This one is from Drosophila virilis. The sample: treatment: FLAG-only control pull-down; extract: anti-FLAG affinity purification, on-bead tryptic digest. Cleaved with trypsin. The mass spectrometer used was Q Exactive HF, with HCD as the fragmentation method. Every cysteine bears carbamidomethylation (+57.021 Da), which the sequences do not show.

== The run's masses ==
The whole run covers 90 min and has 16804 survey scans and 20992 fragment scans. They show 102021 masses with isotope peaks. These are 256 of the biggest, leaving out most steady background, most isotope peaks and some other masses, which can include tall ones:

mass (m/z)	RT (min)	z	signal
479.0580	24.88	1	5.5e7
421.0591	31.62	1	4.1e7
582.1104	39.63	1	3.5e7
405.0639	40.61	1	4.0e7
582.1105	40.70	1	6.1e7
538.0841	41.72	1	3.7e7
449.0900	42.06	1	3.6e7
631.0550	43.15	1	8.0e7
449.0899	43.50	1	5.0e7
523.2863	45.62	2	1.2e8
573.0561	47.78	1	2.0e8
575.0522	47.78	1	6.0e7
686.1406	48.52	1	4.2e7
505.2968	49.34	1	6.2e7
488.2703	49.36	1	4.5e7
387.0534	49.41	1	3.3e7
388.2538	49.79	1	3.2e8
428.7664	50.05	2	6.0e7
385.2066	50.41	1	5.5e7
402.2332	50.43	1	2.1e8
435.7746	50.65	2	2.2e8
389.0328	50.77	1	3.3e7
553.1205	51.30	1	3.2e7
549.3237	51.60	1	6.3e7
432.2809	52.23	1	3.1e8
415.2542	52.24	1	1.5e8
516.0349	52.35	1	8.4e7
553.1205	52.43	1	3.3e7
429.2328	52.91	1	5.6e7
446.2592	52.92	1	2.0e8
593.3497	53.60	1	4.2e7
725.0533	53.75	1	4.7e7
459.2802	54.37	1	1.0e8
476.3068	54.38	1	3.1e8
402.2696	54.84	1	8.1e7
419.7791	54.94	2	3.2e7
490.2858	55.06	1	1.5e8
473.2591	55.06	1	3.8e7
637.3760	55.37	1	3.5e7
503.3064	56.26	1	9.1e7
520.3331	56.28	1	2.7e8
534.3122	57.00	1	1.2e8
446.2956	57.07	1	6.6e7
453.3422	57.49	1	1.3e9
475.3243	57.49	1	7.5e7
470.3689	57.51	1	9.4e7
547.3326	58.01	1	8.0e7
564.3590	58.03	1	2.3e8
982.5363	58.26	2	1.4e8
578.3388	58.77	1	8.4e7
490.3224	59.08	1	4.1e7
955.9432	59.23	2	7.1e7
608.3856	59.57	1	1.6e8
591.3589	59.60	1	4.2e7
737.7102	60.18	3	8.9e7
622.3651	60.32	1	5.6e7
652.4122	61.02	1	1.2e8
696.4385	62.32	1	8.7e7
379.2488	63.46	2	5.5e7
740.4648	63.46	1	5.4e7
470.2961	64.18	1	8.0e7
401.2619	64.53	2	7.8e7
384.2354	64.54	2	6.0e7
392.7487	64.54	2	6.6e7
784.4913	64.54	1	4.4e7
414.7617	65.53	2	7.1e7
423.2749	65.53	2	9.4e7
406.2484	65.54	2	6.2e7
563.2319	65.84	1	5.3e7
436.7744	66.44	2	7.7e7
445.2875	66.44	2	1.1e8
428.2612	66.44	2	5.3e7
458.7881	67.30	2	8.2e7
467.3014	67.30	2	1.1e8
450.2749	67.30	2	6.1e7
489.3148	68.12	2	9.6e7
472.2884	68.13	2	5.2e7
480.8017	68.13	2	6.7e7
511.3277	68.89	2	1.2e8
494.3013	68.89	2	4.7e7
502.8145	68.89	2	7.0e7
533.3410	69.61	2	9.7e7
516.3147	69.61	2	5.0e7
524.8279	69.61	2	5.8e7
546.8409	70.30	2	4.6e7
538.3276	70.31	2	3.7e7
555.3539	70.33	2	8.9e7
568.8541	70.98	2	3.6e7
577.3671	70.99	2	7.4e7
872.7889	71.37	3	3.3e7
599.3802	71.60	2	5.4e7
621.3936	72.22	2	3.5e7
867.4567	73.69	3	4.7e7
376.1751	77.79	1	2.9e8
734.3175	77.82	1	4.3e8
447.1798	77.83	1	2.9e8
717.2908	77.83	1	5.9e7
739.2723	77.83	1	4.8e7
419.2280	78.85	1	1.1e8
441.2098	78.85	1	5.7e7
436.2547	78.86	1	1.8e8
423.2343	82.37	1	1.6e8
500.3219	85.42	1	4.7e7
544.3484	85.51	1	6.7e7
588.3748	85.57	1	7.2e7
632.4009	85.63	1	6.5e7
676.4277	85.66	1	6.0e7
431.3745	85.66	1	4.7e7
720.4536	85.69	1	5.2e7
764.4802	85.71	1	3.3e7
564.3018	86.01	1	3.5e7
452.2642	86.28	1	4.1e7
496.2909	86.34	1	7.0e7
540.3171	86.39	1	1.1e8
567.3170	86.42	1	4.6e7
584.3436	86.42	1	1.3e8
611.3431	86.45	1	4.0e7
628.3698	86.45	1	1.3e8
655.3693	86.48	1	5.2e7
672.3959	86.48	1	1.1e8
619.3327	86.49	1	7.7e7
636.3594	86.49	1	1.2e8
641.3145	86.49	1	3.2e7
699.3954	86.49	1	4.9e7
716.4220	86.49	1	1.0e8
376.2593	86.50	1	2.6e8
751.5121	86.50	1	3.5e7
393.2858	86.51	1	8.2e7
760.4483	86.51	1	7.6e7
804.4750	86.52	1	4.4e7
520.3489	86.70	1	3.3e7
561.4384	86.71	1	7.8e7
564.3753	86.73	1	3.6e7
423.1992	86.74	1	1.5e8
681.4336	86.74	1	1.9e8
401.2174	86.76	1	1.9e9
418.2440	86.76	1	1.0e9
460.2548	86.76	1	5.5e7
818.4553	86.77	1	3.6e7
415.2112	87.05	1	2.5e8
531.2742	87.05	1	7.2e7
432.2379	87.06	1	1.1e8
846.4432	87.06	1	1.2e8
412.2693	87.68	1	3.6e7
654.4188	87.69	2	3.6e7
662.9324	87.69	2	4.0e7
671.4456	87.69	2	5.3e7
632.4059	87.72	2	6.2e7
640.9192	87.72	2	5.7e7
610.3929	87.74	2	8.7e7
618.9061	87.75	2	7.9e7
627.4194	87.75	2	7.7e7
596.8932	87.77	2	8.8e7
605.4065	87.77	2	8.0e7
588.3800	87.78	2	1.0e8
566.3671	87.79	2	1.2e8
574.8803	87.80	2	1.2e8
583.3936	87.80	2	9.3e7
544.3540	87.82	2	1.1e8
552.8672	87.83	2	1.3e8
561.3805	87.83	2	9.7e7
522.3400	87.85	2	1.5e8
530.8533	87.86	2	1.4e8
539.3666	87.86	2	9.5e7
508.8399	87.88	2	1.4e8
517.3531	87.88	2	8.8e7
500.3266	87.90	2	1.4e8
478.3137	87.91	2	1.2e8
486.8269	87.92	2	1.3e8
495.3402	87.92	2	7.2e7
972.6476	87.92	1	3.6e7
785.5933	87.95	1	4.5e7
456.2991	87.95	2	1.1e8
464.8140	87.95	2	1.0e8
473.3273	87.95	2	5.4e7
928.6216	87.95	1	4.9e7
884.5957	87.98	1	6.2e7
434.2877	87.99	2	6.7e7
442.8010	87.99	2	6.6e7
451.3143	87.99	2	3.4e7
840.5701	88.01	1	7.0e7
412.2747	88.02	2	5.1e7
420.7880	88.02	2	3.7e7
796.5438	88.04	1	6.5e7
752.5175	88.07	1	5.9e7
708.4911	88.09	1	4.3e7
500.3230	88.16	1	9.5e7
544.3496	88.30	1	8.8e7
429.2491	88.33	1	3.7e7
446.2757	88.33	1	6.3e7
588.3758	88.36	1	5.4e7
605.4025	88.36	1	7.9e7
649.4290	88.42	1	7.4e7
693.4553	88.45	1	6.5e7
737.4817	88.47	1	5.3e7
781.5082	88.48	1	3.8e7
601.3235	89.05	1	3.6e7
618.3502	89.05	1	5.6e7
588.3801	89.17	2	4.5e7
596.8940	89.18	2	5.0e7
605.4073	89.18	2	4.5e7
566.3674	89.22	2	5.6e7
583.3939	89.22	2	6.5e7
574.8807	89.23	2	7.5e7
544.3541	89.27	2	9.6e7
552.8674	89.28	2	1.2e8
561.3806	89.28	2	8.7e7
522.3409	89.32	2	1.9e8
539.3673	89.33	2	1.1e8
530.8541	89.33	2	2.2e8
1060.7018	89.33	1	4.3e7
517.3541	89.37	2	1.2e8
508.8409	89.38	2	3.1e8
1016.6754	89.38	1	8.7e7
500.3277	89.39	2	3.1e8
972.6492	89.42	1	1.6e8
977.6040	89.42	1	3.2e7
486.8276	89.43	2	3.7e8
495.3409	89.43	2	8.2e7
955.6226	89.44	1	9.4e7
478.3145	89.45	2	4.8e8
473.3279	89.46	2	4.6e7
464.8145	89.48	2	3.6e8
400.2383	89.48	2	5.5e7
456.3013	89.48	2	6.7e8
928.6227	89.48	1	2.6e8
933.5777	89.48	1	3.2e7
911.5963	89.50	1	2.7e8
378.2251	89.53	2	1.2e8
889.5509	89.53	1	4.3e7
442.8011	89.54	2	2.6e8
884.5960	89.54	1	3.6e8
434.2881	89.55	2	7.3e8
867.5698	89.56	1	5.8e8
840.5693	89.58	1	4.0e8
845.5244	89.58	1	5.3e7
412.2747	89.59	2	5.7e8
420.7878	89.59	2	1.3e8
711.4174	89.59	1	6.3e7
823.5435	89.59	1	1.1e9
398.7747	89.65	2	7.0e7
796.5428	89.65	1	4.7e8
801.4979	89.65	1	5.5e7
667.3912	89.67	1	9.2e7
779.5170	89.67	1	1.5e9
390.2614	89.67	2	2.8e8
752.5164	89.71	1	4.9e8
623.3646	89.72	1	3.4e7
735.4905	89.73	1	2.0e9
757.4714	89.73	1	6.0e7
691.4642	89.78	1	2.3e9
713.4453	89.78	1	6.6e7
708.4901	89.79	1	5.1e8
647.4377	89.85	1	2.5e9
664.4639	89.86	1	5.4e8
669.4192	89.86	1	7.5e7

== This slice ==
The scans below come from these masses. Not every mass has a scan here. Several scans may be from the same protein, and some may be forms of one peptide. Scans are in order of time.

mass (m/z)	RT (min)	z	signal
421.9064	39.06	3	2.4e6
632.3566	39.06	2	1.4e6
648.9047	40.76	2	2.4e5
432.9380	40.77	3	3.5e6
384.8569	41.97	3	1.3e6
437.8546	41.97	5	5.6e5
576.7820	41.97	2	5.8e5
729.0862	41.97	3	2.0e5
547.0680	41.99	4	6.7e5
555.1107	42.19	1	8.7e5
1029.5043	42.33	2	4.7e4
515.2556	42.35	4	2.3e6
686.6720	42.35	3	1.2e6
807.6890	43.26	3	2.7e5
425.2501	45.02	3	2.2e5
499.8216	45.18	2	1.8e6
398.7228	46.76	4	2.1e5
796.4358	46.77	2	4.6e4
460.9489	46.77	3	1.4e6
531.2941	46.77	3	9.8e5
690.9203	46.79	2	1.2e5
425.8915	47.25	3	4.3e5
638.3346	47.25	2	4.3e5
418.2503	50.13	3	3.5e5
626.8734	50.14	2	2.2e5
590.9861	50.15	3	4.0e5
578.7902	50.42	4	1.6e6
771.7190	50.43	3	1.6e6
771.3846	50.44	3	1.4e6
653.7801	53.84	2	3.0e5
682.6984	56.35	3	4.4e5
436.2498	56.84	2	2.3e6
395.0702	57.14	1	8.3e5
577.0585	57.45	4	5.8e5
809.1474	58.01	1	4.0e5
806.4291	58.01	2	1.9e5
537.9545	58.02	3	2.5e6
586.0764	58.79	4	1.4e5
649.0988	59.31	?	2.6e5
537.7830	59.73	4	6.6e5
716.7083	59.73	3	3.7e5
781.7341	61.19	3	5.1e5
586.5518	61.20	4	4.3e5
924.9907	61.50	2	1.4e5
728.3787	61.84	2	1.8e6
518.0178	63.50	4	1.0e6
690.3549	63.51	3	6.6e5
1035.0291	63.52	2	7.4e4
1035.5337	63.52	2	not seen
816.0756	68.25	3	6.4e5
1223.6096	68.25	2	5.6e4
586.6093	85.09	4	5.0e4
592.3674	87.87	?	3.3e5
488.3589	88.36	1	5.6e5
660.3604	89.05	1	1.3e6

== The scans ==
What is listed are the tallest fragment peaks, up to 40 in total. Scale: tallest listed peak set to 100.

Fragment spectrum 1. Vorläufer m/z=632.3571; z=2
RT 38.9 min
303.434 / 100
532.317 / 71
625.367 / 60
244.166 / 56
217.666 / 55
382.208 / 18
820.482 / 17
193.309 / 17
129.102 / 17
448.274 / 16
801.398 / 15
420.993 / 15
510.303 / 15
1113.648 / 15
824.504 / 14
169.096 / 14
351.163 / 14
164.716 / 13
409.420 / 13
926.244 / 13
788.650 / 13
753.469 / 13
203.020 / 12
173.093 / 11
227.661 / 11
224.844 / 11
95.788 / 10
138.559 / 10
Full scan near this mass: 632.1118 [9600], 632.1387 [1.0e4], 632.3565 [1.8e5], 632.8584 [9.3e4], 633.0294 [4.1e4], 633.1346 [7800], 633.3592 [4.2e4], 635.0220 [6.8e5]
Peak assignments:
ion	m/z
y2+ +PK	244.166
y7+	625.367
y8+ +K	753.469
y9+ +A	824.504
y10++ +A	448.274
y12++ +PA	532.317
y1-H2O+	129.102
b4-H2O+	351.163
a2+	173.093
PAAAA internal	382.208
Candidate sequences:
  EAPAAAKPAAAAPK 0.90
Protein: Large ribosomal subunit protein uL23 N-terminal domain-containing protein (Dvir\GJ12535, B4LBU6)

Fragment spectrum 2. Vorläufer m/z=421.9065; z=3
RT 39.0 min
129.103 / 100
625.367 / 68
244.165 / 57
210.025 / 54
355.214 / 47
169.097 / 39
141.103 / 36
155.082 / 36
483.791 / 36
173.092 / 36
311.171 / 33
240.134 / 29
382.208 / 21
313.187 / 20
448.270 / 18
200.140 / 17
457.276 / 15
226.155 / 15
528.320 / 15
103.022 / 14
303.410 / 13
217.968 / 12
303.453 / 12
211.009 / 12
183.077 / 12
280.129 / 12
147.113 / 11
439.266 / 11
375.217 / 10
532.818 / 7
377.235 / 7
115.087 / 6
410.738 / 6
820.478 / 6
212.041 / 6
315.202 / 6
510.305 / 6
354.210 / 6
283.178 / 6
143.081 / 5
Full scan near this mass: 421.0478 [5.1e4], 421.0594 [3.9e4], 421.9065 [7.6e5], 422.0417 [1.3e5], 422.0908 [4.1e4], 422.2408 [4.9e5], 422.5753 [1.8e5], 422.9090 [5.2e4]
Same neutral mass as scan 1, in a different charge state and at about the same time. The peaks in common include that scan's y2+, y7+ and y10++.
Peak assignments:
ion	m/z
y1+ +K	147.113
y2+ +P	244.165
y3+ +A	315.202
y5+ +AA	457.276
y6+ +A	528.320
y7+ +P	625.367
y7++	313.187
y8++ +K	377.235
y10++ +AA	448.270
y11++ +A	483.791
y12+++ +P	355.214
y1-H2O+	129.103
y2-H2O+	226.155
b2-H2O+	183.077
b3-H2O+	280.129
b7-H2O++	311.171
a2+	173.092
APA internal	240.134
PAAAA internal	382.208
PAAAK internal	439.266
Candidate sequences:
  EAPAAAKPAAAAPK 0.99
Protein: Large ribosomal subunit protein uL23 N-terminal domain-containing protein (Dvir\GJ12535, B4LBU6)

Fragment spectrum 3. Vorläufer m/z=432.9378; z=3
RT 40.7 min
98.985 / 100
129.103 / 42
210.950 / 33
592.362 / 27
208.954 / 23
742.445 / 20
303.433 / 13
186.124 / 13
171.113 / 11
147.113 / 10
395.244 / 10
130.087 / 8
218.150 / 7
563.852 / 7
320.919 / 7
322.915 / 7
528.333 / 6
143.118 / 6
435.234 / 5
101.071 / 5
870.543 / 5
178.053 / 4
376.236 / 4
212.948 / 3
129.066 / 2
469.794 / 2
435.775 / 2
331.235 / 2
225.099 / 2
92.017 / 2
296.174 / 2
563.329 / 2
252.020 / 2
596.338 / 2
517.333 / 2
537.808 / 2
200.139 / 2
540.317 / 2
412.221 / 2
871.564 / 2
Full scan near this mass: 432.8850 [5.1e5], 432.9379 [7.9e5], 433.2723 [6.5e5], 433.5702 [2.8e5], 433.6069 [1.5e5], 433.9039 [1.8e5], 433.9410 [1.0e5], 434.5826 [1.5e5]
Peak assignments:
ion	m/z
y1+ +K	147.113
y2+ +A	218.150
y3+ +L	331.235
y5+ +SV	517.333
y7+ +PQ	742.445
y8+ +K	870.543
y8++	435.775
y10++ +GK	528.333
y11++ +A	563.852
y11+++	376.236
y12++ +G	592.362
y12+++	395.244
b2+ +LG	171.113
y1-H2O+	129.103
y1-NH3+	130.087
y2-H2O+	200.139
a2+	143.118
PQSV internal	412.221
PQSVLA internal	596.338
immonium Q	101.071
Candidate sequences:
  LGAGKKPQSVLAK 0.99
Protein: Large ribosomal subunit protein uL23 N-terminal domain-containing protein (Dvir\GJ12535, B4LBU6)

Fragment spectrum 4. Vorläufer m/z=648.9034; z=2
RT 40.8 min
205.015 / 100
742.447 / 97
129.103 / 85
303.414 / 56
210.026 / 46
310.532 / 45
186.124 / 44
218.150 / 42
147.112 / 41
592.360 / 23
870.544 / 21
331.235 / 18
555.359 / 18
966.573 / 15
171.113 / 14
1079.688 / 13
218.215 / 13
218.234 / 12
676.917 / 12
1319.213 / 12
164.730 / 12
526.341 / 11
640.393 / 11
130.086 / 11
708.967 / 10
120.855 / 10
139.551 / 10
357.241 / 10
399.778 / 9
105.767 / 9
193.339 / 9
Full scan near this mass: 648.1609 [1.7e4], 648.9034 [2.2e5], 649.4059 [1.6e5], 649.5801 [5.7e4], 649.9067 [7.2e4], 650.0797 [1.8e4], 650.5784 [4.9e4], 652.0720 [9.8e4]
Same neutral mass as scan 3, in a different charge state and at about the same time. Recurring here: that scan's b2+, y1+, y2+, y3+, y7+, y8+ and y12++.
Peak assignments:
ion	m/z
y1+ +K	147.112
y2+ +A	218.150
y3+ +L	331.235
y7+	742.447
y8+ +K	870.544
y12++	592.360
b2+ +LG	171.113
b6+	555.359
b10+	966.573
y1-H2O+	129.103
y1-NH3+	130.086
precursor-NH3++	640.393
Candidate sequences:
  LGAGKKPQSVLAK 0.99
Protein: Large ribosomal subunit protein uL23 N-terminal domain-containing protein (Dvir\GJ12535, B4LBU6)

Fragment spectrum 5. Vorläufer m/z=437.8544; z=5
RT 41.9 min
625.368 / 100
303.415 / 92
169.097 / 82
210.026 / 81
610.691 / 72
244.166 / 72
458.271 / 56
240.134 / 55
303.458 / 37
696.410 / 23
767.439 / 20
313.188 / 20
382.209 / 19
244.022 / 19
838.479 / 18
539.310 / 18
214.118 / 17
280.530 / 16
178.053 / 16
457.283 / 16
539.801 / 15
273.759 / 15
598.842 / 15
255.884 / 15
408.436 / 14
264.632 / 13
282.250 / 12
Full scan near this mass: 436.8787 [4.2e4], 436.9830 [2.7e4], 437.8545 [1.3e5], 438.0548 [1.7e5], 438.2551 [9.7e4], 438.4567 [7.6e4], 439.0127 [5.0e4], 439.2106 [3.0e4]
Relative to scan 2, this peptide measures about 921.54 Da heavier. Recurring here: that scan's y2+, y5+, y7+ and y7++.
Peak assignments:
ion	m/z
y2+ +PK	244.166
y5+ +AAA	457.283
y7+ +PA	625.368
y7++	313.188
y15++	696.410
y20+++	610.691
b3+ +AAA	214.118
AAP internal	240.134
PAAAA internal	382.209
Candidate sequences:
  AAAAAPAAAKKEAPAAAKPAAAAPK 0.85
Protein: Large ribosomal subunit protein uL23 N-terminal domain-containing protein (Dvir\GJ12535, B4LBU6)

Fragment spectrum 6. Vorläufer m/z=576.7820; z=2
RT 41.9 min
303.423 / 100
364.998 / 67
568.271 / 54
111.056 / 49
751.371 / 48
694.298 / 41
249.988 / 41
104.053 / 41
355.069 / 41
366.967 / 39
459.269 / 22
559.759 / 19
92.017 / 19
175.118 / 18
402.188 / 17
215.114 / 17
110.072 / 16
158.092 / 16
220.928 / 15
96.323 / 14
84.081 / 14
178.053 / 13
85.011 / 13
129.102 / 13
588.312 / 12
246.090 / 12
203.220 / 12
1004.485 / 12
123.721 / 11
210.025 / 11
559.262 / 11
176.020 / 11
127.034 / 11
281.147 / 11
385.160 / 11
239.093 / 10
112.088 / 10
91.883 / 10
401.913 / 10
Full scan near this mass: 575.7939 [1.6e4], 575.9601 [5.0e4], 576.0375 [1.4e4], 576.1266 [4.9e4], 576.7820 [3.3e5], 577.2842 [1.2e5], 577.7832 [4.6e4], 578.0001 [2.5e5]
Peak assignments:
ion	m/z
y1+ +R	175.118
y4+ +LNG	459.269
y5+ +E	588.312
y6+ +Y	751.371
b2+ +MN	246.090
b3+ +R	402.188
b5+ +YE	694.298
y1-NH3+	158.092
y2-NH3+	215.114
y8-NH3+	1004.485
b3-NH3+	385.160
precursor-NH3++	568.271
immonium M	104.053
immonium R-NH3	112.088
Candidate sequences:
  MNRYELNGR 0.95
Protein: Uncharacterized protein, isoform A (Dvir\GJ23846, B4LY31)

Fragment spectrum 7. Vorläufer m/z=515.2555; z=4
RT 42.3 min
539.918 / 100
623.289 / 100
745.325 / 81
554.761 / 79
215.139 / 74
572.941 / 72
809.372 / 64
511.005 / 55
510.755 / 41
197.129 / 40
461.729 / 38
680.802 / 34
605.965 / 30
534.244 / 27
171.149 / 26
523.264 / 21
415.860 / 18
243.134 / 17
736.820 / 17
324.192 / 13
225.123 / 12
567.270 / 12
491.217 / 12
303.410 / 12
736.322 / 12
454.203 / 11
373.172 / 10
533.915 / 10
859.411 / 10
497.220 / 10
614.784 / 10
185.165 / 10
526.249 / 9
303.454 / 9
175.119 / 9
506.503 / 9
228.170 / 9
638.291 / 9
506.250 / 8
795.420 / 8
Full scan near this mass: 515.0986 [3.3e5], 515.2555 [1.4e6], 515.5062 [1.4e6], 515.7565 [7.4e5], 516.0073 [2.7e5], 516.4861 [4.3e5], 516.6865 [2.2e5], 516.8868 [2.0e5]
Peak assignments:
ion	m/z
y1+ +R	175.119
y4+ +QYG	523.264
y5+ +D	638.291
y7++ +QR	461.729
y8++ +E	526.249
y9++ +G	554.761
y10++ +H	623.289
y10+++	415.860
y11++ +D	680.802
y11+++	454.203
y12++ +E	745.325
y12+++	497.220
y13++ +K	809.372
y13+++	539.918
y14+++ +V	572.941
y15+++ +V	605.965
b2+ +EL	243.134
y12-H2O++	736.322
b2-H2O+	225.123
b3-H2O+	324.192
b7-H2O+	795.420
a2+	215.139
precursor-H2O++++	510.755
VK internal	228.170
KED internal	373.172
precursor-H2O++++ isotope	511.005
y12-H2O++ isotope	736.820
Candidate sequences:
  ELVVKEDHGEQRDQYGR 0.99
Protein: Uncharacterized protein, isoform A (Dvir\GJ23846, B4LY31)

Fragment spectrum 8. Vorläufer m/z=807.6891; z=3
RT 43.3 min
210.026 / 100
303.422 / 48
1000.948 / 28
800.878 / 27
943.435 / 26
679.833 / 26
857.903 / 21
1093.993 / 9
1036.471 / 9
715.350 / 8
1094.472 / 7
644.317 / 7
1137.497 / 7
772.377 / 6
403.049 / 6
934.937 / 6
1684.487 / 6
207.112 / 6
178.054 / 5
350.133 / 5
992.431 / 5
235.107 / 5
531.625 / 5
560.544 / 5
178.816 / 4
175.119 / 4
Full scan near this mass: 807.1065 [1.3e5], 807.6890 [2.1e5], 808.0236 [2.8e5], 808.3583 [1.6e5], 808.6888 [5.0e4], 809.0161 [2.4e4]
Peak assignments:
ion	m/z
y1+ +R	175.119
y15++	644.317
y16++ +A	679.833
y17++ +A	715.350
y18++ +N	772.377
y19++ +G	800.878
y20++ +N	857.903
y22++ +GN	943.435
y23++ +D	1000.948
y24++ +A	1036.471
y25++ +D	1093.993
y26++ +S	1137.497
b2+ +FS	235.107
b3+ +D	350.133
y22-NH3++	934.937
y23-NH3++	992.431
a2+	207.112
Candidate sequences:
  FSDADGNNGNAAGGGGGGGGSNIARDR 0.90
Protein: Uncharacterized protein, isoform A (Dvir\GJ23846, B4LY31)

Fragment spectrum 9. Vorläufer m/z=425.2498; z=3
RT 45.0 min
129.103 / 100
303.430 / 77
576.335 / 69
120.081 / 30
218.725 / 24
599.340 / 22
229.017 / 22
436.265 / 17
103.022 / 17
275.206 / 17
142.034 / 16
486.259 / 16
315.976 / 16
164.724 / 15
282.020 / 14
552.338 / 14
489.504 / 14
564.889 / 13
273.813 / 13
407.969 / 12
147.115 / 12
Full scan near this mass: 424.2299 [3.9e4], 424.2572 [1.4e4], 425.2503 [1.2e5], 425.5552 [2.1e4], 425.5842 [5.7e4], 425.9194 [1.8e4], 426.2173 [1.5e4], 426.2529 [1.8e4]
Peak assignments:
ion	m/z
y1+ +K	147.115
y2+ +K	275.206
y5+ +DSV	576.335
b4+	486.259
b5+ +L	599.340
y1-H2O+	129.103
Candidate sequences:
  KVEELVDSVKK 0.99
Protein: THO complex subunit 2 (Dvir\GJ16134, B4MDP4)

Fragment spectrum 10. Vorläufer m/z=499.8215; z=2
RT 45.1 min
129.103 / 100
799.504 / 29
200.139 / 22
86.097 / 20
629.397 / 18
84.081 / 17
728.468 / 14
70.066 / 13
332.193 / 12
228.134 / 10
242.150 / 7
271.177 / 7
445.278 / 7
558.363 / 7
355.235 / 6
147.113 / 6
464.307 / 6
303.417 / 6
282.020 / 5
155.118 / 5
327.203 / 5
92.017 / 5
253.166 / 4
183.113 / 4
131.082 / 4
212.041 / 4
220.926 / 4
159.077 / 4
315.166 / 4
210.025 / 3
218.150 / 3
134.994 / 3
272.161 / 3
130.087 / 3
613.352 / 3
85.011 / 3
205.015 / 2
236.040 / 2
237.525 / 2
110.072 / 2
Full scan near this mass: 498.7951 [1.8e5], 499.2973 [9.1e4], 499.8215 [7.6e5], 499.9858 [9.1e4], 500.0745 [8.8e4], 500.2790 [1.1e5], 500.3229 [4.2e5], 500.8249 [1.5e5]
Peak assignments:
ion	m/z
y1+ +K	147.113
y2+ +A	218.150
y3+ +N	332.193
y4+ +L	445.278
y5+ +L	558.363
y6+ +A	629.397
y7+ +V	728.468
y8+ +A	799.504
y9++ +K	464.307
b2+ +AK	200.139
b3+ +A	271.177
y1-H2O+	129.103
y1-NH3+	130.087
y3-NH3+	315.166
b2-NH3+	183.113
b3-H2O+	253.166
LN internal	228.134
AVA internal	242.150
AVAL internal	355.235
immonium K-NH3	84.081
immonium L/I	86.097
Candidate sequences:
  AKAVALLNAK 0.99
Protein: Large ribosomal subunit protein uL23 N-terminal domain-containing protein (Dvir\GJ12535, B4LBU6)

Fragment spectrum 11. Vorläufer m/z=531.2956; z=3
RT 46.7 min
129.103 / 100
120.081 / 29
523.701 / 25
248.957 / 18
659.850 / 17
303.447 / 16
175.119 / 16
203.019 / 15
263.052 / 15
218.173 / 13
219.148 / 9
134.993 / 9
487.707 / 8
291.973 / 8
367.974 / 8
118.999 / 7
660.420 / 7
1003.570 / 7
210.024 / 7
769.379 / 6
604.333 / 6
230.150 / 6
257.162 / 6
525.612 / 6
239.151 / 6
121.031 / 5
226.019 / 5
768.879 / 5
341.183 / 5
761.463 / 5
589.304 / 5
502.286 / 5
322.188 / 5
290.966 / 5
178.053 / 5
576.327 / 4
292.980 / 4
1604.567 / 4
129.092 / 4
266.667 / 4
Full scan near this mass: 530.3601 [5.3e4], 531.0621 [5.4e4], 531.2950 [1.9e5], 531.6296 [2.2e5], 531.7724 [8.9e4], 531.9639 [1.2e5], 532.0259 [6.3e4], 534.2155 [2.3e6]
Peak assignments:
ion	m/z
y1+ +R	175.119
y2+ +F	322.188
y4++ +PI	266.667
y5+ +K	660.420
y6+ +T	761.463
y9+ +GGQ	1003.570
y9++	502.286
y11++ +GF	604.333
b2+ +KQ	257.162
b5+ +QGF	589.304
y12-NH3++	659.850
b2-H2O+	239.151
b2-H2O++	120.081
precursor-NH3+++	525.612
Candidate sequences:
  KQQGFGGQTKPIFR 0.99
Protein: 60S ribosomal protein L44 (Dvir\GJ20410, B4LSL4)

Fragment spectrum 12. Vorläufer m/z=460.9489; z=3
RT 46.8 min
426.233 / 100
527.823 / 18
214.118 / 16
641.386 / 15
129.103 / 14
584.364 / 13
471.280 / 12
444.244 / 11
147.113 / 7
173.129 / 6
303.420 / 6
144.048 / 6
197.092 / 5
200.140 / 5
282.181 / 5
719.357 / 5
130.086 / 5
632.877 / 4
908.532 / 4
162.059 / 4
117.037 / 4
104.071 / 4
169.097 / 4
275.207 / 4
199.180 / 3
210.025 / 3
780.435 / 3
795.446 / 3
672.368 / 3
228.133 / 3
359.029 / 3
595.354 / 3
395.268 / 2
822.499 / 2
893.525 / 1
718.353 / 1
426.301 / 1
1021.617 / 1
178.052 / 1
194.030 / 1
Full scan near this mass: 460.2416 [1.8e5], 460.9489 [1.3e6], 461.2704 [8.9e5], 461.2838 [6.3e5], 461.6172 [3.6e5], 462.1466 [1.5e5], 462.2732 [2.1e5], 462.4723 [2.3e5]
Peak assignments:
ion	m/z
y1+ +K	147.113
y2+ +K	275.207
y6+	672.368
y8++ +IR	471.280
y9++ +L	527.823
y10++ +I	584.364
y11++ +N	641.386
b2+ +VN	214.118
y1-H2O+	129.103
y1-NH3+	130.086
y11-NH3++	632.877
b2-NH3+	197.092
Candidate sequences:
  VNILIRPDGQKK 0.99
Protein: Large ribosomal subunit protein uL23 N-terminal domain-containing protein (Dvir\GJ12535, B4LBU6)

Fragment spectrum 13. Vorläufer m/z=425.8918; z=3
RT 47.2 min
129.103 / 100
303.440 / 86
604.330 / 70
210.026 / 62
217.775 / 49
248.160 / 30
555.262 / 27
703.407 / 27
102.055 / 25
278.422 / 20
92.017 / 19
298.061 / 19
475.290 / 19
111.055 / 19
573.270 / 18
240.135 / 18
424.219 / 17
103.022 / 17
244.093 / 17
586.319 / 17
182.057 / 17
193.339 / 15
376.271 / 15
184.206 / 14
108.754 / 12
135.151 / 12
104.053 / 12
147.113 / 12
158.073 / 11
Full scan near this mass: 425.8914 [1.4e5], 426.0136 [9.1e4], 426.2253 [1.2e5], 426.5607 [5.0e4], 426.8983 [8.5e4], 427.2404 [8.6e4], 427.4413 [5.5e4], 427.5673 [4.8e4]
Peak assignments:
ion	m/z
y1+ +K	147.113
y2+ +T	248.160
y4+ +NL	475.290
y5+ +E	604.330
b5+	573.270
y1-H2O+	129.103
y5-H2O+	586.319
b2-H2O+	240.135
b4-H2O+	424.219
b5-H2O+	555.262
a1+	102.055
immonium M	104.053
Candidate sequences:
  EKPSMVENLTK 0.98
Protein: FACT complex subunit (Dvir\GJ12941, B4LDE4)

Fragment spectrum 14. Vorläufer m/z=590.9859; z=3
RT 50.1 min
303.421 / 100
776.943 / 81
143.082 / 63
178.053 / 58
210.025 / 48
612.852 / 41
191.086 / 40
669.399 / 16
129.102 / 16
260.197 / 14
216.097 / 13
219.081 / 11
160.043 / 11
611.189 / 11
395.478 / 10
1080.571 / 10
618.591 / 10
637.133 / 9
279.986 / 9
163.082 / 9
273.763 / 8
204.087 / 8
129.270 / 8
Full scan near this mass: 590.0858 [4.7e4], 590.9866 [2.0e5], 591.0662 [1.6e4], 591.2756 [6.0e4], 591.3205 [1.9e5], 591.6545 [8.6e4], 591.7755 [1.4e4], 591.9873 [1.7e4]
Peak assignments:
ion	m/z
y2+ +LK	260.197
y10++	612.852
y11++ +I	669.399
y13++ +SQ	776.943
b2+ +SM	219.081
y1-H2O+	129.102
a2+	191.086
Candidate sequences:
  SMSQIPREPEVKELK 0.90
Protein: FACT complex subunit (Dvir\GJ12941, B4LDE4)

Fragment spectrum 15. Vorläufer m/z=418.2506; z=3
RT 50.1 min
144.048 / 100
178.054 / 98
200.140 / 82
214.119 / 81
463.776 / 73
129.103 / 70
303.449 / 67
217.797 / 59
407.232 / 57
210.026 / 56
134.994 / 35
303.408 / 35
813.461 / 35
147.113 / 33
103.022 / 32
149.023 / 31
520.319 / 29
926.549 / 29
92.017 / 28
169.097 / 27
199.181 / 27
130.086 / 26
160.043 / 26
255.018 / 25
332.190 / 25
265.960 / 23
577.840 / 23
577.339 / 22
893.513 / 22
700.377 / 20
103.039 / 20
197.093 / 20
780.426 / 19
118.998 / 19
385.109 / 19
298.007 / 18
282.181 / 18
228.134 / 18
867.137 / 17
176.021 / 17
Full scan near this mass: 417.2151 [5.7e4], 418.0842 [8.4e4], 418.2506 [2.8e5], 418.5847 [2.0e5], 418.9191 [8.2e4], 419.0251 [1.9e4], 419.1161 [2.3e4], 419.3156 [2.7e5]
Against scan 12, the neutral mass is about 128.09 Da lighter. Shared peaks include that scan's b2+ and y1+. Moved by the same mass, divided by the ion's charge: that scan's y8++ to 407.232 (y7++ here), y9++ to 463.776 (y8++ here), y10++ to 520.319 (y9++ here), y11++ to 577.339 (y10++ here).
Peak assignments:
ion	m/z
y1+ +K	147.113
y3+ +GQ	332.190
y6+ +RPD	700.377
y7+ +I	813.461
y7++	407.232
y8+ +L	926.549
y8++	463.776
y9++ +I	520.319
y10++ +N	577.339
b2+ +VN	214.119
y1-H2O+	129.103
y1-NH3+	130.086
b2-NH3+	197.093
y10++ isotope	577.840
Candidate sequences:
  VNILIRPDGQK 0.99
Protein: Large ribosomal subunit protein uL23 N-terminal domain-containing protein (Dvir\GJ12535, B4LBU6)

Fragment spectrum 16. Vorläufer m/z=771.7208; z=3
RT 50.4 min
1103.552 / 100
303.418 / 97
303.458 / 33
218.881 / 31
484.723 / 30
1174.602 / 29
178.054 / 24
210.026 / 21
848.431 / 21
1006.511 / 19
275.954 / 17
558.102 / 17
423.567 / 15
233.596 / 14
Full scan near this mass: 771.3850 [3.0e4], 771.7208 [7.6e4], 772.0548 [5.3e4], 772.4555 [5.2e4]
Peak assignments:
ion	m/z
y7+	848.431
y9+ +SA	1006.511
y10+ +P	1103.552
y11+ +A	1174.602
b9++	484.723
Candidate sequences:
  SSNVKEHGEVAAPSANLNNAFR at M+1 0.60
Protein: FACT complex subunit (Dvir\GJ12941, B4LDE4), if the peptide is right

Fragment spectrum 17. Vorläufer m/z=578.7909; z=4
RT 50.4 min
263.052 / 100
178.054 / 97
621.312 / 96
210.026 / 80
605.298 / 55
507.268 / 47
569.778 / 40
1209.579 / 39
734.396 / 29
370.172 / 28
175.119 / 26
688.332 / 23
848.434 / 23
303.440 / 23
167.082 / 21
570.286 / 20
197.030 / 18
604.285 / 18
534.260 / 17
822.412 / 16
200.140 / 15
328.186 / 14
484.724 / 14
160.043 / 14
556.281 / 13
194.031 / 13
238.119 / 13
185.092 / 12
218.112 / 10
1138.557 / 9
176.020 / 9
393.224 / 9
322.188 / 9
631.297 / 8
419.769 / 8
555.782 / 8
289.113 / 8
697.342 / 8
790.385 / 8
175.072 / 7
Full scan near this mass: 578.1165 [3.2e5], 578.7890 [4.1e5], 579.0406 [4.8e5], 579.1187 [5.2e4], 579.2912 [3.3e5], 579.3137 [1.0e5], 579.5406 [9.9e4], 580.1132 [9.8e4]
Peak assignments:
ion	m/z
y1+ +R	175.119
y2+ +F	322.188
y3+ +A	393.224
y4+ +N	507.268
y5+ +N	621.312
y6+ +L	734.396
y7+ +N	848.434
b2+ +SS	175.072
b3+ +N	289.113
b9++	484.724
b10++ +V	534.260
b11+ +A	1138.557
b11++	569.778
b12+ +A	1209.579
b12++	605.298
b14++ +PS	697.342
y5-NH3+	604.285
b4-H2O+	370.172
b14-H2O++	688.332
PS-H2O internal	167.082
PS internal	185.092
Candidate sequences:
  SSNVKEHGEVAAPSANLNNAFR 0.99
Protein: FACT complex subunit (Dvir\GJ12941, B4LDE4)

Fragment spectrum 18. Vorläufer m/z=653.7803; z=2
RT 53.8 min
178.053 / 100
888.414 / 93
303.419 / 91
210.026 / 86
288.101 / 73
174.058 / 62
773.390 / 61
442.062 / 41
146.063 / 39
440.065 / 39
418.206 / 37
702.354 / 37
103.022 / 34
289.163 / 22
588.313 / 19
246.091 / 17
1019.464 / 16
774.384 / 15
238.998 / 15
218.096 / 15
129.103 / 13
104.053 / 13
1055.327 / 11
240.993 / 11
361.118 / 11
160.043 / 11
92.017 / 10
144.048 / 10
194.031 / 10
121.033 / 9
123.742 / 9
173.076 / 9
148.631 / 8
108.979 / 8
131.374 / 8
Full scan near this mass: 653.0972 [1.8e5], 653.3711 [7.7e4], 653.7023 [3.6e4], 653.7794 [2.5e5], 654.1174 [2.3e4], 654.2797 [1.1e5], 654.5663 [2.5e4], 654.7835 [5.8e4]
Peak assignments:
ion	m/z
y2+ +NR	289.163
y3+ +E	418.206
y5+ +AV	588.313
y6+ +N	702.354
y7+ +A	773.390
y8+ +D	888.414
y9+ +M	1019.464
b1+ +(+42.01)-M	174.058
b2+ +N	288.101
a1+	146.063
NM-CO internal	218.096
NM internal	246.091
NMD internal	361.118
immonium M	104.053
Candidate sequences:
  (+42.01)-MNMDANAVENR 0.99
Protein: Uncharacterized protein, isoform A (Dvir\GJ23846, B4LY31)

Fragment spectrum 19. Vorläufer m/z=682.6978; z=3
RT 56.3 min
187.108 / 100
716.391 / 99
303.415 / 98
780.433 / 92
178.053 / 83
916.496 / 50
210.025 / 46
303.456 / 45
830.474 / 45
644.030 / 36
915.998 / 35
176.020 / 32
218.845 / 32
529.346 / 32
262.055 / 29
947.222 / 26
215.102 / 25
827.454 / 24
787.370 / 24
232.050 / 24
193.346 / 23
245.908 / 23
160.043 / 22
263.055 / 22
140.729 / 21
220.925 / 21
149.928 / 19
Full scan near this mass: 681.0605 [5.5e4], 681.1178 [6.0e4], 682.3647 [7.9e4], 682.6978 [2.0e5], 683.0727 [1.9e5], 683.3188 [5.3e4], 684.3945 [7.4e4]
Peak assignments:
ion	m/z
y5+	529.346
y13++	716.391
y14++ +K	780.433
y17++ +GDV	915.998
b2+ +DV	215.102
a2+	187.108
y17++ isotope	916.496
Candidate sequences:
  DVGDVKFAEIRGNDVGVVR at M+1 0.60
Protein: Uncharacterized protein, isoform A (Dvir\GJ23846, B4LY31), if the peptide is right

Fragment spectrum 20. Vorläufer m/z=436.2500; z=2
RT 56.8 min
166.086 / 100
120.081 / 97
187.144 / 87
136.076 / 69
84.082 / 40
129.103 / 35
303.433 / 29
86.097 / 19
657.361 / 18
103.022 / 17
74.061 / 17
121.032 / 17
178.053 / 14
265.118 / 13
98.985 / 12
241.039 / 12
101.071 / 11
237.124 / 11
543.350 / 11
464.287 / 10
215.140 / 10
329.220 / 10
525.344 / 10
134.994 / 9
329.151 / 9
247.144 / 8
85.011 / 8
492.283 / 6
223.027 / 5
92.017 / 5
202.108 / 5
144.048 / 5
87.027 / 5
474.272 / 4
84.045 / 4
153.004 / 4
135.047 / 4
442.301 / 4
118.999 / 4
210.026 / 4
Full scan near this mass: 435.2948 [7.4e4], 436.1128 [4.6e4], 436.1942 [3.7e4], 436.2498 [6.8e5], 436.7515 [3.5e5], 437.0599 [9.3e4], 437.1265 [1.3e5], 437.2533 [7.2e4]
Peak assignments:
ion	m/z
y1+ +F	166.086
y2+ +Y	329.151
y5+ +KVT	657.361
b2+ +TI	215.140
b4+ +KV	442.301
b5+ +T	543.350
b5-H2O+	525.344
a1+	74.061
a2+	187.144
TY-CO internal	237.124
TY internal	265.118
KVT internal	329.220
KVTY internal	492.283
immonium K-NH3	84.082
immonium L/I	86.097
immonium F	120.081
immonium Y	136.076
Candidate sequences:
  TIKVTYF 0.40
Protein: Uncharacterized protein, isoform A (Dvir\GJ23846, B4LY31), if the peptide is right

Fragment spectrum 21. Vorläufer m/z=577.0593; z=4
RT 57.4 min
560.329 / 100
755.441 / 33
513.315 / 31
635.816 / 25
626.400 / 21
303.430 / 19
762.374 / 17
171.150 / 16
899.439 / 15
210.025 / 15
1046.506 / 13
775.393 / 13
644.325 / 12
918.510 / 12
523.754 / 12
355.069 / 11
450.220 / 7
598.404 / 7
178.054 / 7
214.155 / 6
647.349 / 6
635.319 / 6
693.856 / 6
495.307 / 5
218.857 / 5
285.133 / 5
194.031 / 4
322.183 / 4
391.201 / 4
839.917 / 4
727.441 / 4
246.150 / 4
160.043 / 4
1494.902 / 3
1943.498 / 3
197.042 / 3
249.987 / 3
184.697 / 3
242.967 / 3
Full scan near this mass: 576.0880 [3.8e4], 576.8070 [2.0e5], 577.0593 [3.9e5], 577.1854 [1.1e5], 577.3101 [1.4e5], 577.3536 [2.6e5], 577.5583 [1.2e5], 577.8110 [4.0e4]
Peak assignments:
ion	m/z
y6+	647.349
y7+ +D	762.374
y8+ +H	899.439
y8++	450.220
y9+ +F	1046.506
y9++	523.754
y11++ +QL	644.325
y12++ +V	693.856
y13++ +Y	775.393
y14++ +E	839.917
b5+	513.315
b6+ +I	626.400
b7+ +E	755.441
b8+ +Y	918.510
y11-H2O++	635.319
y11-NH3++	635.816
b5-H2O+	495.307
a6+	598.404
FH internal	285.133
YVQ internal	391.201
Candidate sequences:
  RIVGSIEYVQLFHDESGKAR at M+1 0.90
Protein: Uncharacterized protein, isoform A (Dvir\GJ23846, B4LY31)

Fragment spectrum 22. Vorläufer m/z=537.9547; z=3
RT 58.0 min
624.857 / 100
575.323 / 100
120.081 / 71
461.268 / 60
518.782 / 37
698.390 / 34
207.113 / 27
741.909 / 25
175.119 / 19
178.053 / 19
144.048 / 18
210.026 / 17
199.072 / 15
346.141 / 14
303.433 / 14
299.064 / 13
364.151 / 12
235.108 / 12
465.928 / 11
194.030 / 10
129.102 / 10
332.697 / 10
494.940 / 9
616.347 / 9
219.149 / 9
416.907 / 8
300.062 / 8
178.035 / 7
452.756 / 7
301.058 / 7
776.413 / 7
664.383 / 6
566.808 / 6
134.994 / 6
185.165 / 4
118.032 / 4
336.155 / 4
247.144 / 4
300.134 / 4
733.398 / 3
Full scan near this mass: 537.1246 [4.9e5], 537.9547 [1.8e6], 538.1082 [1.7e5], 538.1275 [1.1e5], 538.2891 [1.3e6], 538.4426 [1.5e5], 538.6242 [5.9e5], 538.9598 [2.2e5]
Peak assignments:
ion	m/z
y1+ +R	175.119
y5++	332.697
y7++ +KE	461.268
y8++ +D	518.782
y9++ +L	575.323
y10++ +V	624.857
y10+++	416.907
y11++ +F	698.390
y11+++	465.928
y12++ +S	741.909
y12+++	494.940
b3+ +(+42.01)-SSF	364.151
y6-NH3+	776.413
y7-NH3++	452.756
y9-NH3++	566.808
y10-NH3++	616.347
y12-NH3++	733.398
b2-H2O+	199.072
b3-H2O+	346.141
a3+	336.155
SF-CO internal	207.113
FV-CO internal	219.149
SF internal	235.108
FV internal	247.144
immonium F	120.081
Candidate sequences:
  (+42.01)-SSFVLDKESFVRR 0.99
Protein: FACT complex subunit (Dvir\GJ12941, B4LDE4)

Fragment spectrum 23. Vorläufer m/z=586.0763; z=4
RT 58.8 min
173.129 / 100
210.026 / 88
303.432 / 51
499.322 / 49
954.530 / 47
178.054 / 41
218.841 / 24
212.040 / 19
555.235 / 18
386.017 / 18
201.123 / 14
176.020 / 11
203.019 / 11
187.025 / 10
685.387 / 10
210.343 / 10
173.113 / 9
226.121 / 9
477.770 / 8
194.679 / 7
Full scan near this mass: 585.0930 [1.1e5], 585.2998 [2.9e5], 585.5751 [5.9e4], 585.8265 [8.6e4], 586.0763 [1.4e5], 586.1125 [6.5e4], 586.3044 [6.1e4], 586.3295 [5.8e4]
Peak assignments:
ion	m/z
y5+	499.322
y7+ +AD	685.387
y10+ +PTA	954.530
y10++	477.770
b2+ +SL	201.123
a2+	173.129
Candidate sequences:
  SLSVDNKTALDKLPTAADPLAAK at M+2 0.55
  SLSVDN(+0.98)KTALDKLPTAADPLAAK at M+1 0.05
A deamidated peptide is hard to tell from a heavier isotope of the unmodified one.
Protein: E3 SUMO-protein ligase RanBP2 (Dvir\GJ24715, B4M5G2), if the peptide is right

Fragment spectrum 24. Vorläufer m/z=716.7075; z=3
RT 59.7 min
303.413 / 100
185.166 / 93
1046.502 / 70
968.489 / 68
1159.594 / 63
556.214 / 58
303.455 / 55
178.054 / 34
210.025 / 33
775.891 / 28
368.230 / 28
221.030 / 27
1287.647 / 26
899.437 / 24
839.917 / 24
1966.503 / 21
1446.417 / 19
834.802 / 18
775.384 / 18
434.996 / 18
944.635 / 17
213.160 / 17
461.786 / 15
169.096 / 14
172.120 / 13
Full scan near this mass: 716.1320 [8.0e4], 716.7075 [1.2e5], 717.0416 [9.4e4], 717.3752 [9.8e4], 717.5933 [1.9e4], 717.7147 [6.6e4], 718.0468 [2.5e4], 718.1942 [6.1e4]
Peak assignments:
ion	m/z
y8+	899.437
y9+ +F	1046.502
y10+ +L	1159.594
y11+ +Q	1287.647
y13++ +YV	775.384
y14++ +E	839.917
y17++ +GSI	968.489
b2+ +IV	213.160
a2+	185.166
y13++ isotope	775.891
Candidate sequences:
  IVGSIEYVQLFHDESGKAR 0.90
Protein: Uncharacterized protein, isoform A (Dvir\GJ23846, B4LY31)

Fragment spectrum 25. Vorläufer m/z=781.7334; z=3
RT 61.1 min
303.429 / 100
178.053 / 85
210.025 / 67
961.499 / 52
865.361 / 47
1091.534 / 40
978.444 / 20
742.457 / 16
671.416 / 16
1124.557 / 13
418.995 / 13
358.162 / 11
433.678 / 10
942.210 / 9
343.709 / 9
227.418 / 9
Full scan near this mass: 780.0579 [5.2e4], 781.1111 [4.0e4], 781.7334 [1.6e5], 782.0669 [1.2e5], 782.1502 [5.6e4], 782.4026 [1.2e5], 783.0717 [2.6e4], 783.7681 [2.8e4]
Peak assignments:
ion	m/z
y9+	961.499
y10+ +Y	1124.557
b7+	865.361
b8+ +I	978.444
b9+ +I	1091.534
Candidate sequences:
  NRMDAYNIIKYPLTTEAAMK 0.90
Protein: Large ribosomal subunit protein uL23 N-terminal domain-containing protein (Dvir\GJ12535, B4LBU6)

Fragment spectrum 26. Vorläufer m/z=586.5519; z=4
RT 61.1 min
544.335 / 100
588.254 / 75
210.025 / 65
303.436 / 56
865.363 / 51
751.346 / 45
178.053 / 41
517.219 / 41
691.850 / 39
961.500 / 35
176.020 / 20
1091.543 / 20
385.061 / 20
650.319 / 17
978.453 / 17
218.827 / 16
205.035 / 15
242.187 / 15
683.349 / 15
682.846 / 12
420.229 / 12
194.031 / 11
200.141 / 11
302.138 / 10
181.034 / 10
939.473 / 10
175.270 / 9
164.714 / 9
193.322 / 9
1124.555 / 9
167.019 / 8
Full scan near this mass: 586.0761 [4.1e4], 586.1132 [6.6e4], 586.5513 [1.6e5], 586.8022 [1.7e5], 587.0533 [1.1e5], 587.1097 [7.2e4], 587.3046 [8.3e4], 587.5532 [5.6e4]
Same neutral mass as scan 25, at another charge and at about the same time. Recurring here: scan 25's b7+, b8+, b9+, y9+ and y10+.
Peak assignments:
ion	m/z
y4+	420.229
y6+ +TE	650.319
y9+ +PLT	961.500
y10+ +Y	1124.555
b4+	517.219
b5+ +A	588.254
b7+ +YN	865.363
b8+ +I	978.453
b9+ +I	1091.543
b11++ +KY	691.850
b11-H2O++	682.846
TEA internal	302.138
b11-H2O++ isotope	683.349
Candidate sequences:
  NRMDAYNIIKYPLTTEAAMK 0.90
Protein: Large ribosomal subunit protein uL23 N-terminal domain-containing protein (Dvir\GJ12535, B4LBU6)

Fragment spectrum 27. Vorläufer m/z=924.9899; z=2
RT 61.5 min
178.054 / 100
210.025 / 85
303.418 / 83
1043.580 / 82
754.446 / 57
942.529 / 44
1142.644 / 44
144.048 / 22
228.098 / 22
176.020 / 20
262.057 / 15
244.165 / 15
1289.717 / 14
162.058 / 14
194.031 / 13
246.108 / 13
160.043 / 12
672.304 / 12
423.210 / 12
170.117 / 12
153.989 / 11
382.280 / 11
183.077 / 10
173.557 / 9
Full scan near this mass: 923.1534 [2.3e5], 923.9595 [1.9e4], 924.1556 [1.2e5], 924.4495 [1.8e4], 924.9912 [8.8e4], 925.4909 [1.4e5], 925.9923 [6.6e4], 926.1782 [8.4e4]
Peak assignments:
ion	m/z
y2+ +PK	244.165
y8+	754.446
y10+ +ST	942.529
y11+ +T	1043.580
y12+ +V	1142.644
y13+ +F	1289.717
b3+ +SSA	246.108
b3-H2O+	228.098
Candidate sequences:
  SSAINSFVTSTPAASALPK 0.90
Protein: E3 SUMO-protein ligase RanBP2 (Dvir\GJ24715, B4M5G2)

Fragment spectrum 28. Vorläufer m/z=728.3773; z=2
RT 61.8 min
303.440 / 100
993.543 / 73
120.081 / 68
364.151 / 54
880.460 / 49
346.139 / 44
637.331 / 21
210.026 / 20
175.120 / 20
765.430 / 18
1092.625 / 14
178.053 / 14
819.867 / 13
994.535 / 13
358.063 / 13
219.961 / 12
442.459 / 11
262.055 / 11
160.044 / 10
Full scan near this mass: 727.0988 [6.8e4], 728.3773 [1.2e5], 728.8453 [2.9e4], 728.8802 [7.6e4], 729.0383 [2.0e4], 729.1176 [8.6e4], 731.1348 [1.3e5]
Peak assignments:
ion	m/z
y1+ +R	175.120
y5+	637.331
y6+ +K	765.430
y7+ +D	880.460
y8+ +L	993.543
b3+ +(+42.01)-SSF	364.151
b3-H2O+	346.139
immonium F	120.081
Candidate sequences:
  (+42.01)-SSFVLDKESFVR 0.99
Protein: FACT complex subunit (Dvir\GJ12941, B4LDE4)

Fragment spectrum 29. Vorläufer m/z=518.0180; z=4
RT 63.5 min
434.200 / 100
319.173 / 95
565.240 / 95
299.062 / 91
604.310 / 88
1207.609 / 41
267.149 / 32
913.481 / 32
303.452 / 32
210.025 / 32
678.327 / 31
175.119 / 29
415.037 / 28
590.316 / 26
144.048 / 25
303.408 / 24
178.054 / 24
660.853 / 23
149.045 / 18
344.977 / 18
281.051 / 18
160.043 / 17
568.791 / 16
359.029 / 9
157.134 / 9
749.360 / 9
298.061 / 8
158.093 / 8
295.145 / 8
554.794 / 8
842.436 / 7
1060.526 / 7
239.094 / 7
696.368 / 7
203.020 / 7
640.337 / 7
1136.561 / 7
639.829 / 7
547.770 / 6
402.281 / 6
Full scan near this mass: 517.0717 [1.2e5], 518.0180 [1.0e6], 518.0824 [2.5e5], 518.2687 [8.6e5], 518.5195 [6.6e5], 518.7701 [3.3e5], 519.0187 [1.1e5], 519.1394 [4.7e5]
Peak assignments:
ion	m/z
y1+ +R	175.119
y3+ +GS	319.173
y4+ +D	434.200
y5+ +M	565.240
y6+ +L	678.327
y7+ +A	749.360
b2+ +FF	295.145
b9+	1136.561
b9++	568.791
b10+ +A	1207.609
b10++	604.310
b11++ +I	660.853
b12++ +A	696.368
y1-NH3+	158.093
a2+	267.149
Candidate sequences:
  FFKERDAELAIALMDGSR 0.99
Protein: Uncharacterized protein, isoform A (Dvir\GJ23846, B4LY31)

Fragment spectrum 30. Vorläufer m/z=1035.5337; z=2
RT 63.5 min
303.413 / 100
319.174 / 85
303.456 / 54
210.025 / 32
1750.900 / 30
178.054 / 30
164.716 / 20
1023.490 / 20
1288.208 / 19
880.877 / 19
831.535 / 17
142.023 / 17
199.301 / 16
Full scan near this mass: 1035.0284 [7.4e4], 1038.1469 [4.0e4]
Peak assignments:
ion	m/z
y3+ +GSR	319.174
b8+	1023.490
b15+	1750.900
Candidate sequences:
  FFKERDAELAIALMDGSR at M+1 0.60
Protein: Uncharacterized protein, isoform A (Dvir\GJ23846, B4LY31), if the peptide is right

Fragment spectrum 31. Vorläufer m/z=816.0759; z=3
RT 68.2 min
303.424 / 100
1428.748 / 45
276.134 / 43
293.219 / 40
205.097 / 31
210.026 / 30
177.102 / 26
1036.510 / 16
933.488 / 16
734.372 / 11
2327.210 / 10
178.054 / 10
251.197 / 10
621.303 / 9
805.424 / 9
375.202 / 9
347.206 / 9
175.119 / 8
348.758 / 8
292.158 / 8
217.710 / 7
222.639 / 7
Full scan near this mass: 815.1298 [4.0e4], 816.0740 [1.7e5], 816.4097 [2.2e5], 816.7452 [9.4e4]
Peak assignments:
ion	m/z
y1+ +R	175.119
y5+	621.303
y7+ +AI	805.424
y8+ +Q	933.488
y13+	1428.748
y18++	1036.510
b2+ +GF	205.097
b3+ +A	276.134
b4+ +V	375.202
a2+	177.102
a4+	347.206
Candidate sequences:
  GFAVVEYDHPVEAVQAISMLDR 0.90
Protein: Uncharacterized protein, isoform A (Dvir\GJ23846, B4LY31)

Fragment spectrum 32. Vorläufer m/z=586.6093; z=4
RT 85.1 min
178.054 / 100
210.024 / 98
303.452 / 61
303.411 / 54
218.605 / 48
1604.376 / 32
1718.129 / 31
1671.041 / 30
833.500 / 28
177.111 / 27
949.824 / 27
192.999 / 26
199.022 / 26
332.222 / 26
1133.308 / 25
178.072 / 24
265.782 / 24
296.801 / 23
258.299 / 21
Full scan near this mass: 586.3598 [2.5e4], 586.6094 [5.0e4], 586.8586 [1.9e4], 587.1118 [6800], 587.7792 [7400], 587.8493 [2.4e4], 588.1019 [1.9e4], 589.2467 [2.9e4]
Peak assignments: none
Candidate sequences: not identified

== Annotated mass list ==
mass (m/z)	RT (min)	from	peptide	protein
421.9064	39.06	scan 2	EAPAAAKPAAAAPK	Large ribosomal subunit protein uL23 N-terminal domain-containing protein (B4LBU6)
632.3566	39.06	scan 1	EAPAAAKPAAAAPK	Large ribosomal subunit protein uL23 N-terminal domain-containing protein (B4LBU6)
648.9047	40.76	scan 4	LGAGKKPQSVLAK	Large ribosomal subunit protein uL23 N-terminal domain-containing protein (B4LBU6)
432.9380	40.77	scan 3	LGAGKKPQSVLAK	Large ribosomal subunit protein uL23 N-terminal domain-containing protein (B4LBU6)
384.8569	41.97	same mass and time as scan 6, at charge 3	MNRYELNGR	Uncharacterized protein, isoform A (B4LY31)
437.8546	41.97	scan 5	AAAAAPAAAKKEAPAAAKPAAAAPK	Large ribosomal subunit protein uL23 N-terminal domain-containing protein (B4LBU6)
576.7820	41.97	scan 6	MNRYELNGR	Uncharacterized protein, isoform A (B4LY31)
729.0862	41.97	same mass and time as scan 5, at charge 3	AAAAAPAAAKKEAPAAAKPAAAAPK	Large ribosomal subunit protein uL23 N-terminal domain-containing protein (B4LBU6)
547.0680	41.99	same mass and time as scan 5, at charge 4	AAAAAPAAAKKEAPAAAKPAAAAPK	Large ribosomal subunit protein uL23 N-terminal domain-containing protein (B4LBU6)
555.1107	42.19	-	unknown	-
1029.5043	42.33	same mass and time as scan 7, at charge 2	ELVVKEDHGEQRDQYGR	Uncharacterized protein, isoform A (B4LY31)
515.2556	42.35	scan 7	ELVVKEDHGEQRDQYGR	Uncharacterized protein, isoform A (B4LY31)
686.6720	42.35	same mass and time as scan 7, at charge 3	ELVVKEDHGEQRDQYGR	Uncharacterized protein, isoform A (B4LY31)
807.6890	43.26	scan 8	FSDADGNNGNAAGGGGGGGGSNIARDR	Uncharacterized protein, isoform A (B4LY31)
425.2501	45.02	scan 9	KVEELVDSVKK	THO complex subunit 2 (B4MDP4)
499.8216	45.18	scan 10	AKAVALLNAK	Large ribosomal subunit protein uL23 N-terminal domain-containing protein (B4LBU6)
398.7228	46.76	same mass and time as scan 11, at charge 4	KQQGFGGQTKPIFR	60S ribosomal protein L44 (B4LSL4)
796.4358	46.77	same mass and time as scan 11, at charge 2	KQQGFGGQTKPIFR	60S ribosomal protein L44 (B4LSL4)
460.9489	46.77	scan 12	VNILIRPDGQKK	Large ribosomal subunit protein uL23 N-terminal domain-containing protein (B4LBU6)
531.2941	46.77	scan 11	KQQGFGGQTKPIFR	60S ribosomal protein L44 (B4LSL4)
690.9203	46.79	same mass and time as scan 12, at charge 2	VNILIRPDGQKK	Large ribosomal subunit protein uL23 N-terminal domain-containing protein (B4LBU6)
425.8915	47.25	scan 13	EKPSMVENLTK	FACT complex subunit (B4LDE4)
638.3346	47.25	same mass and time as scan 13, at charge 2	EKPSMVENLTK	FACT complex subunit (B4LDE4)
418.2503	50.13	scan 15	VNILIRPDGQK	Large ribosomal subunit protein uL23 N-terminal domain-containing protein (B4LBU6)
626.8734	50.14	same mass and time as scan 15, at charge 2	VNILIRPDGQK	Large ribosomal subunit protein uL23 N-terminal domain-containing protein (B4LBU6)
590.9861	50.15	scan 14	SMSQIPREPEVKELK	FACT complex subunit (B4LDE4)
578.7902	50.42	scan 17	SSNVKEHGEVAAPSANLNNAFR	FACT complex subunit (B4LDE4)
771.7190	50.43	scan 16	SSNVKEHGEVAAPSANLNNAFR at M+1 (uncertain)	FACT complex subunit (B4LDE4), if the peptide is right
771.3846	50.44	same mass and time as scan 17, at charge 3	SSNVKEHGEVAAPSANLNNAFR	FACT complex subunit (B4LDE4)
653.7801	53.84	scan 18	(+42.01)-MNMDANAVENR	Uncharacterized protein, isoform A (B4LY31)
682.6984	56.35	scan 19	DVGDVKFAEIRGNDVGVVR at M+1 (uncertain)	Uncharacterized protein, isoform A (B4LY31), if the peptide is right
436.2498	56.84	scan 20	TIKVTYF (only a guess)	Uncharacterized protein, isoform A (B4LY31), if the peptide is right
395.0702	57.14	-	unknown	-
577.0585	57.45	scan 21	RIVGSIEYVQLFHDESGKAR at M+1	Uncharacterized protein, isoform A (B4LY31)
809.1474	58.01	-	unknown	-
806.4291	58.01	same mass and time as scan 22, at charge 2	(+42.01)-SSFVLDKESFVRR	FACT complex subunit (B4LDE4)
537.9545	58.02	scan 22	(+42.01)-SSFVLDKESFVRR	FACT complex subunit (B4LDE4)
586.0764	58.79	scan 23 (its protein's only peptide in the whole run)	SLSVDNKTALDKLPTAADPLAAK at M+2 (uncertain)	E3 SUMO-protein ligase RanBP2 (B4M5G2), if the peptide is right (rests on one peptide)
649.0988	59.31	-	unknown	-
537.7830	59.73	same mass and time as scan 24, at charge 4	IVGSIEYVQLFHDESGKAR	Uncharacterized protein, isoform A (B4LY31)
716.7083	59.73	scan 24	IVGSIEYVQLFHDESGKAR	Uncharacterized protein, isoform A (B4LY31)
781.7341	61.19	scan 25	NRMDAYNIIKYPLTTEAAMK	Large ribosomal subunit protein uL23 N-terminal domain-containing protein (B4LBU6)
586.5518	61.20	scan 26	NRMDAYNIIKYPLTTEAAMK	Large ribosomal subunit protein uL23 N-terminal domain-containing protein (B4LBU6)
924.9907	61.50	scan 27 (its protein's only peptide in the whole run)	SSAINSFVTSTPAASALPK	E3 SUMO-protein ligase RanBP2 (B4M5G2) (rests on one peptide)
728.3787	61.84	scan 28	(+42.01)-SSFVLDKESFVR	FACT complex subunit (B4LDE4)
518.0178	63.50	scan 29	FFKERDAELAIALMDGSR	Uncharacterized protein, isoform A (B4LY31)
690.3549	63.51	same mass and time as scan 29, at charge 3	FFKERDAELAIALMDGSR	Uncharacterized protein, isoform A (B4LY31)
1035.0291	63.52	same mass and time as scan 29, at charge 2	FFKERDAELAIALMDGSR	Uncharacterized protein, isoform A (B4LY31)
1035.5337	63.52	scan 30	FFKERDAELAIALMDGSR at M+1 (uncertain)	Uncharacterized protein, isoform A (B4LY31), if the peptide is right
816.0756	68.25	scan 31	GFAVVEYDHPVEAVQAISMLDR	Uncharacterized protein, isoform A (B4LY31)
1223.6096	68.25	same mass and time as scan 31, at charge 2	GFAVVEYDHPVEAVQAISMLDR	Uncharacterized protein, isoform A (B4LY31)
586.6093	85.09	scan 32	unknown	-
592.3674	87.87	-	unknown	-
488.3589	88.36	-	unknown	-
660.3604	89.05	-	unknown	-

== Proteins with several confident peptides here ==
- Scans 1, 2, 3, 4, 5, 10, 12, 15, 25 and 26: 7 peptides of Large ribosomal subunit protein uL23 N-terminal domain-containing protein (Dvir\GJ12535, B4LBU6). These scans cover residues 23-47, 92-104, 133-142, 189-208 and 244-255 of its 276 residues.
- Scans 6, 7, 8, 18, 21, 24, 29 and 31: 8 peptides of Uncharacterized protein, isoform A (Dvir\GJ23846, B4LY31). These scans cover residues 1-11, 27-53, 82-101, 121-146, 266-287 and 616-633 of its 644 residues. Scans 19, 20 and 30 may belong here too.
- Scans 13, 14, 17, 22 and 28: 5 peptides of FACT complex subunit (Dvir\GJ12941, B4LDE4). These scans cover residues 2-14, 337-347, 521-535 and 609-630 of its 1121 residues. Scan 16 may belong here too.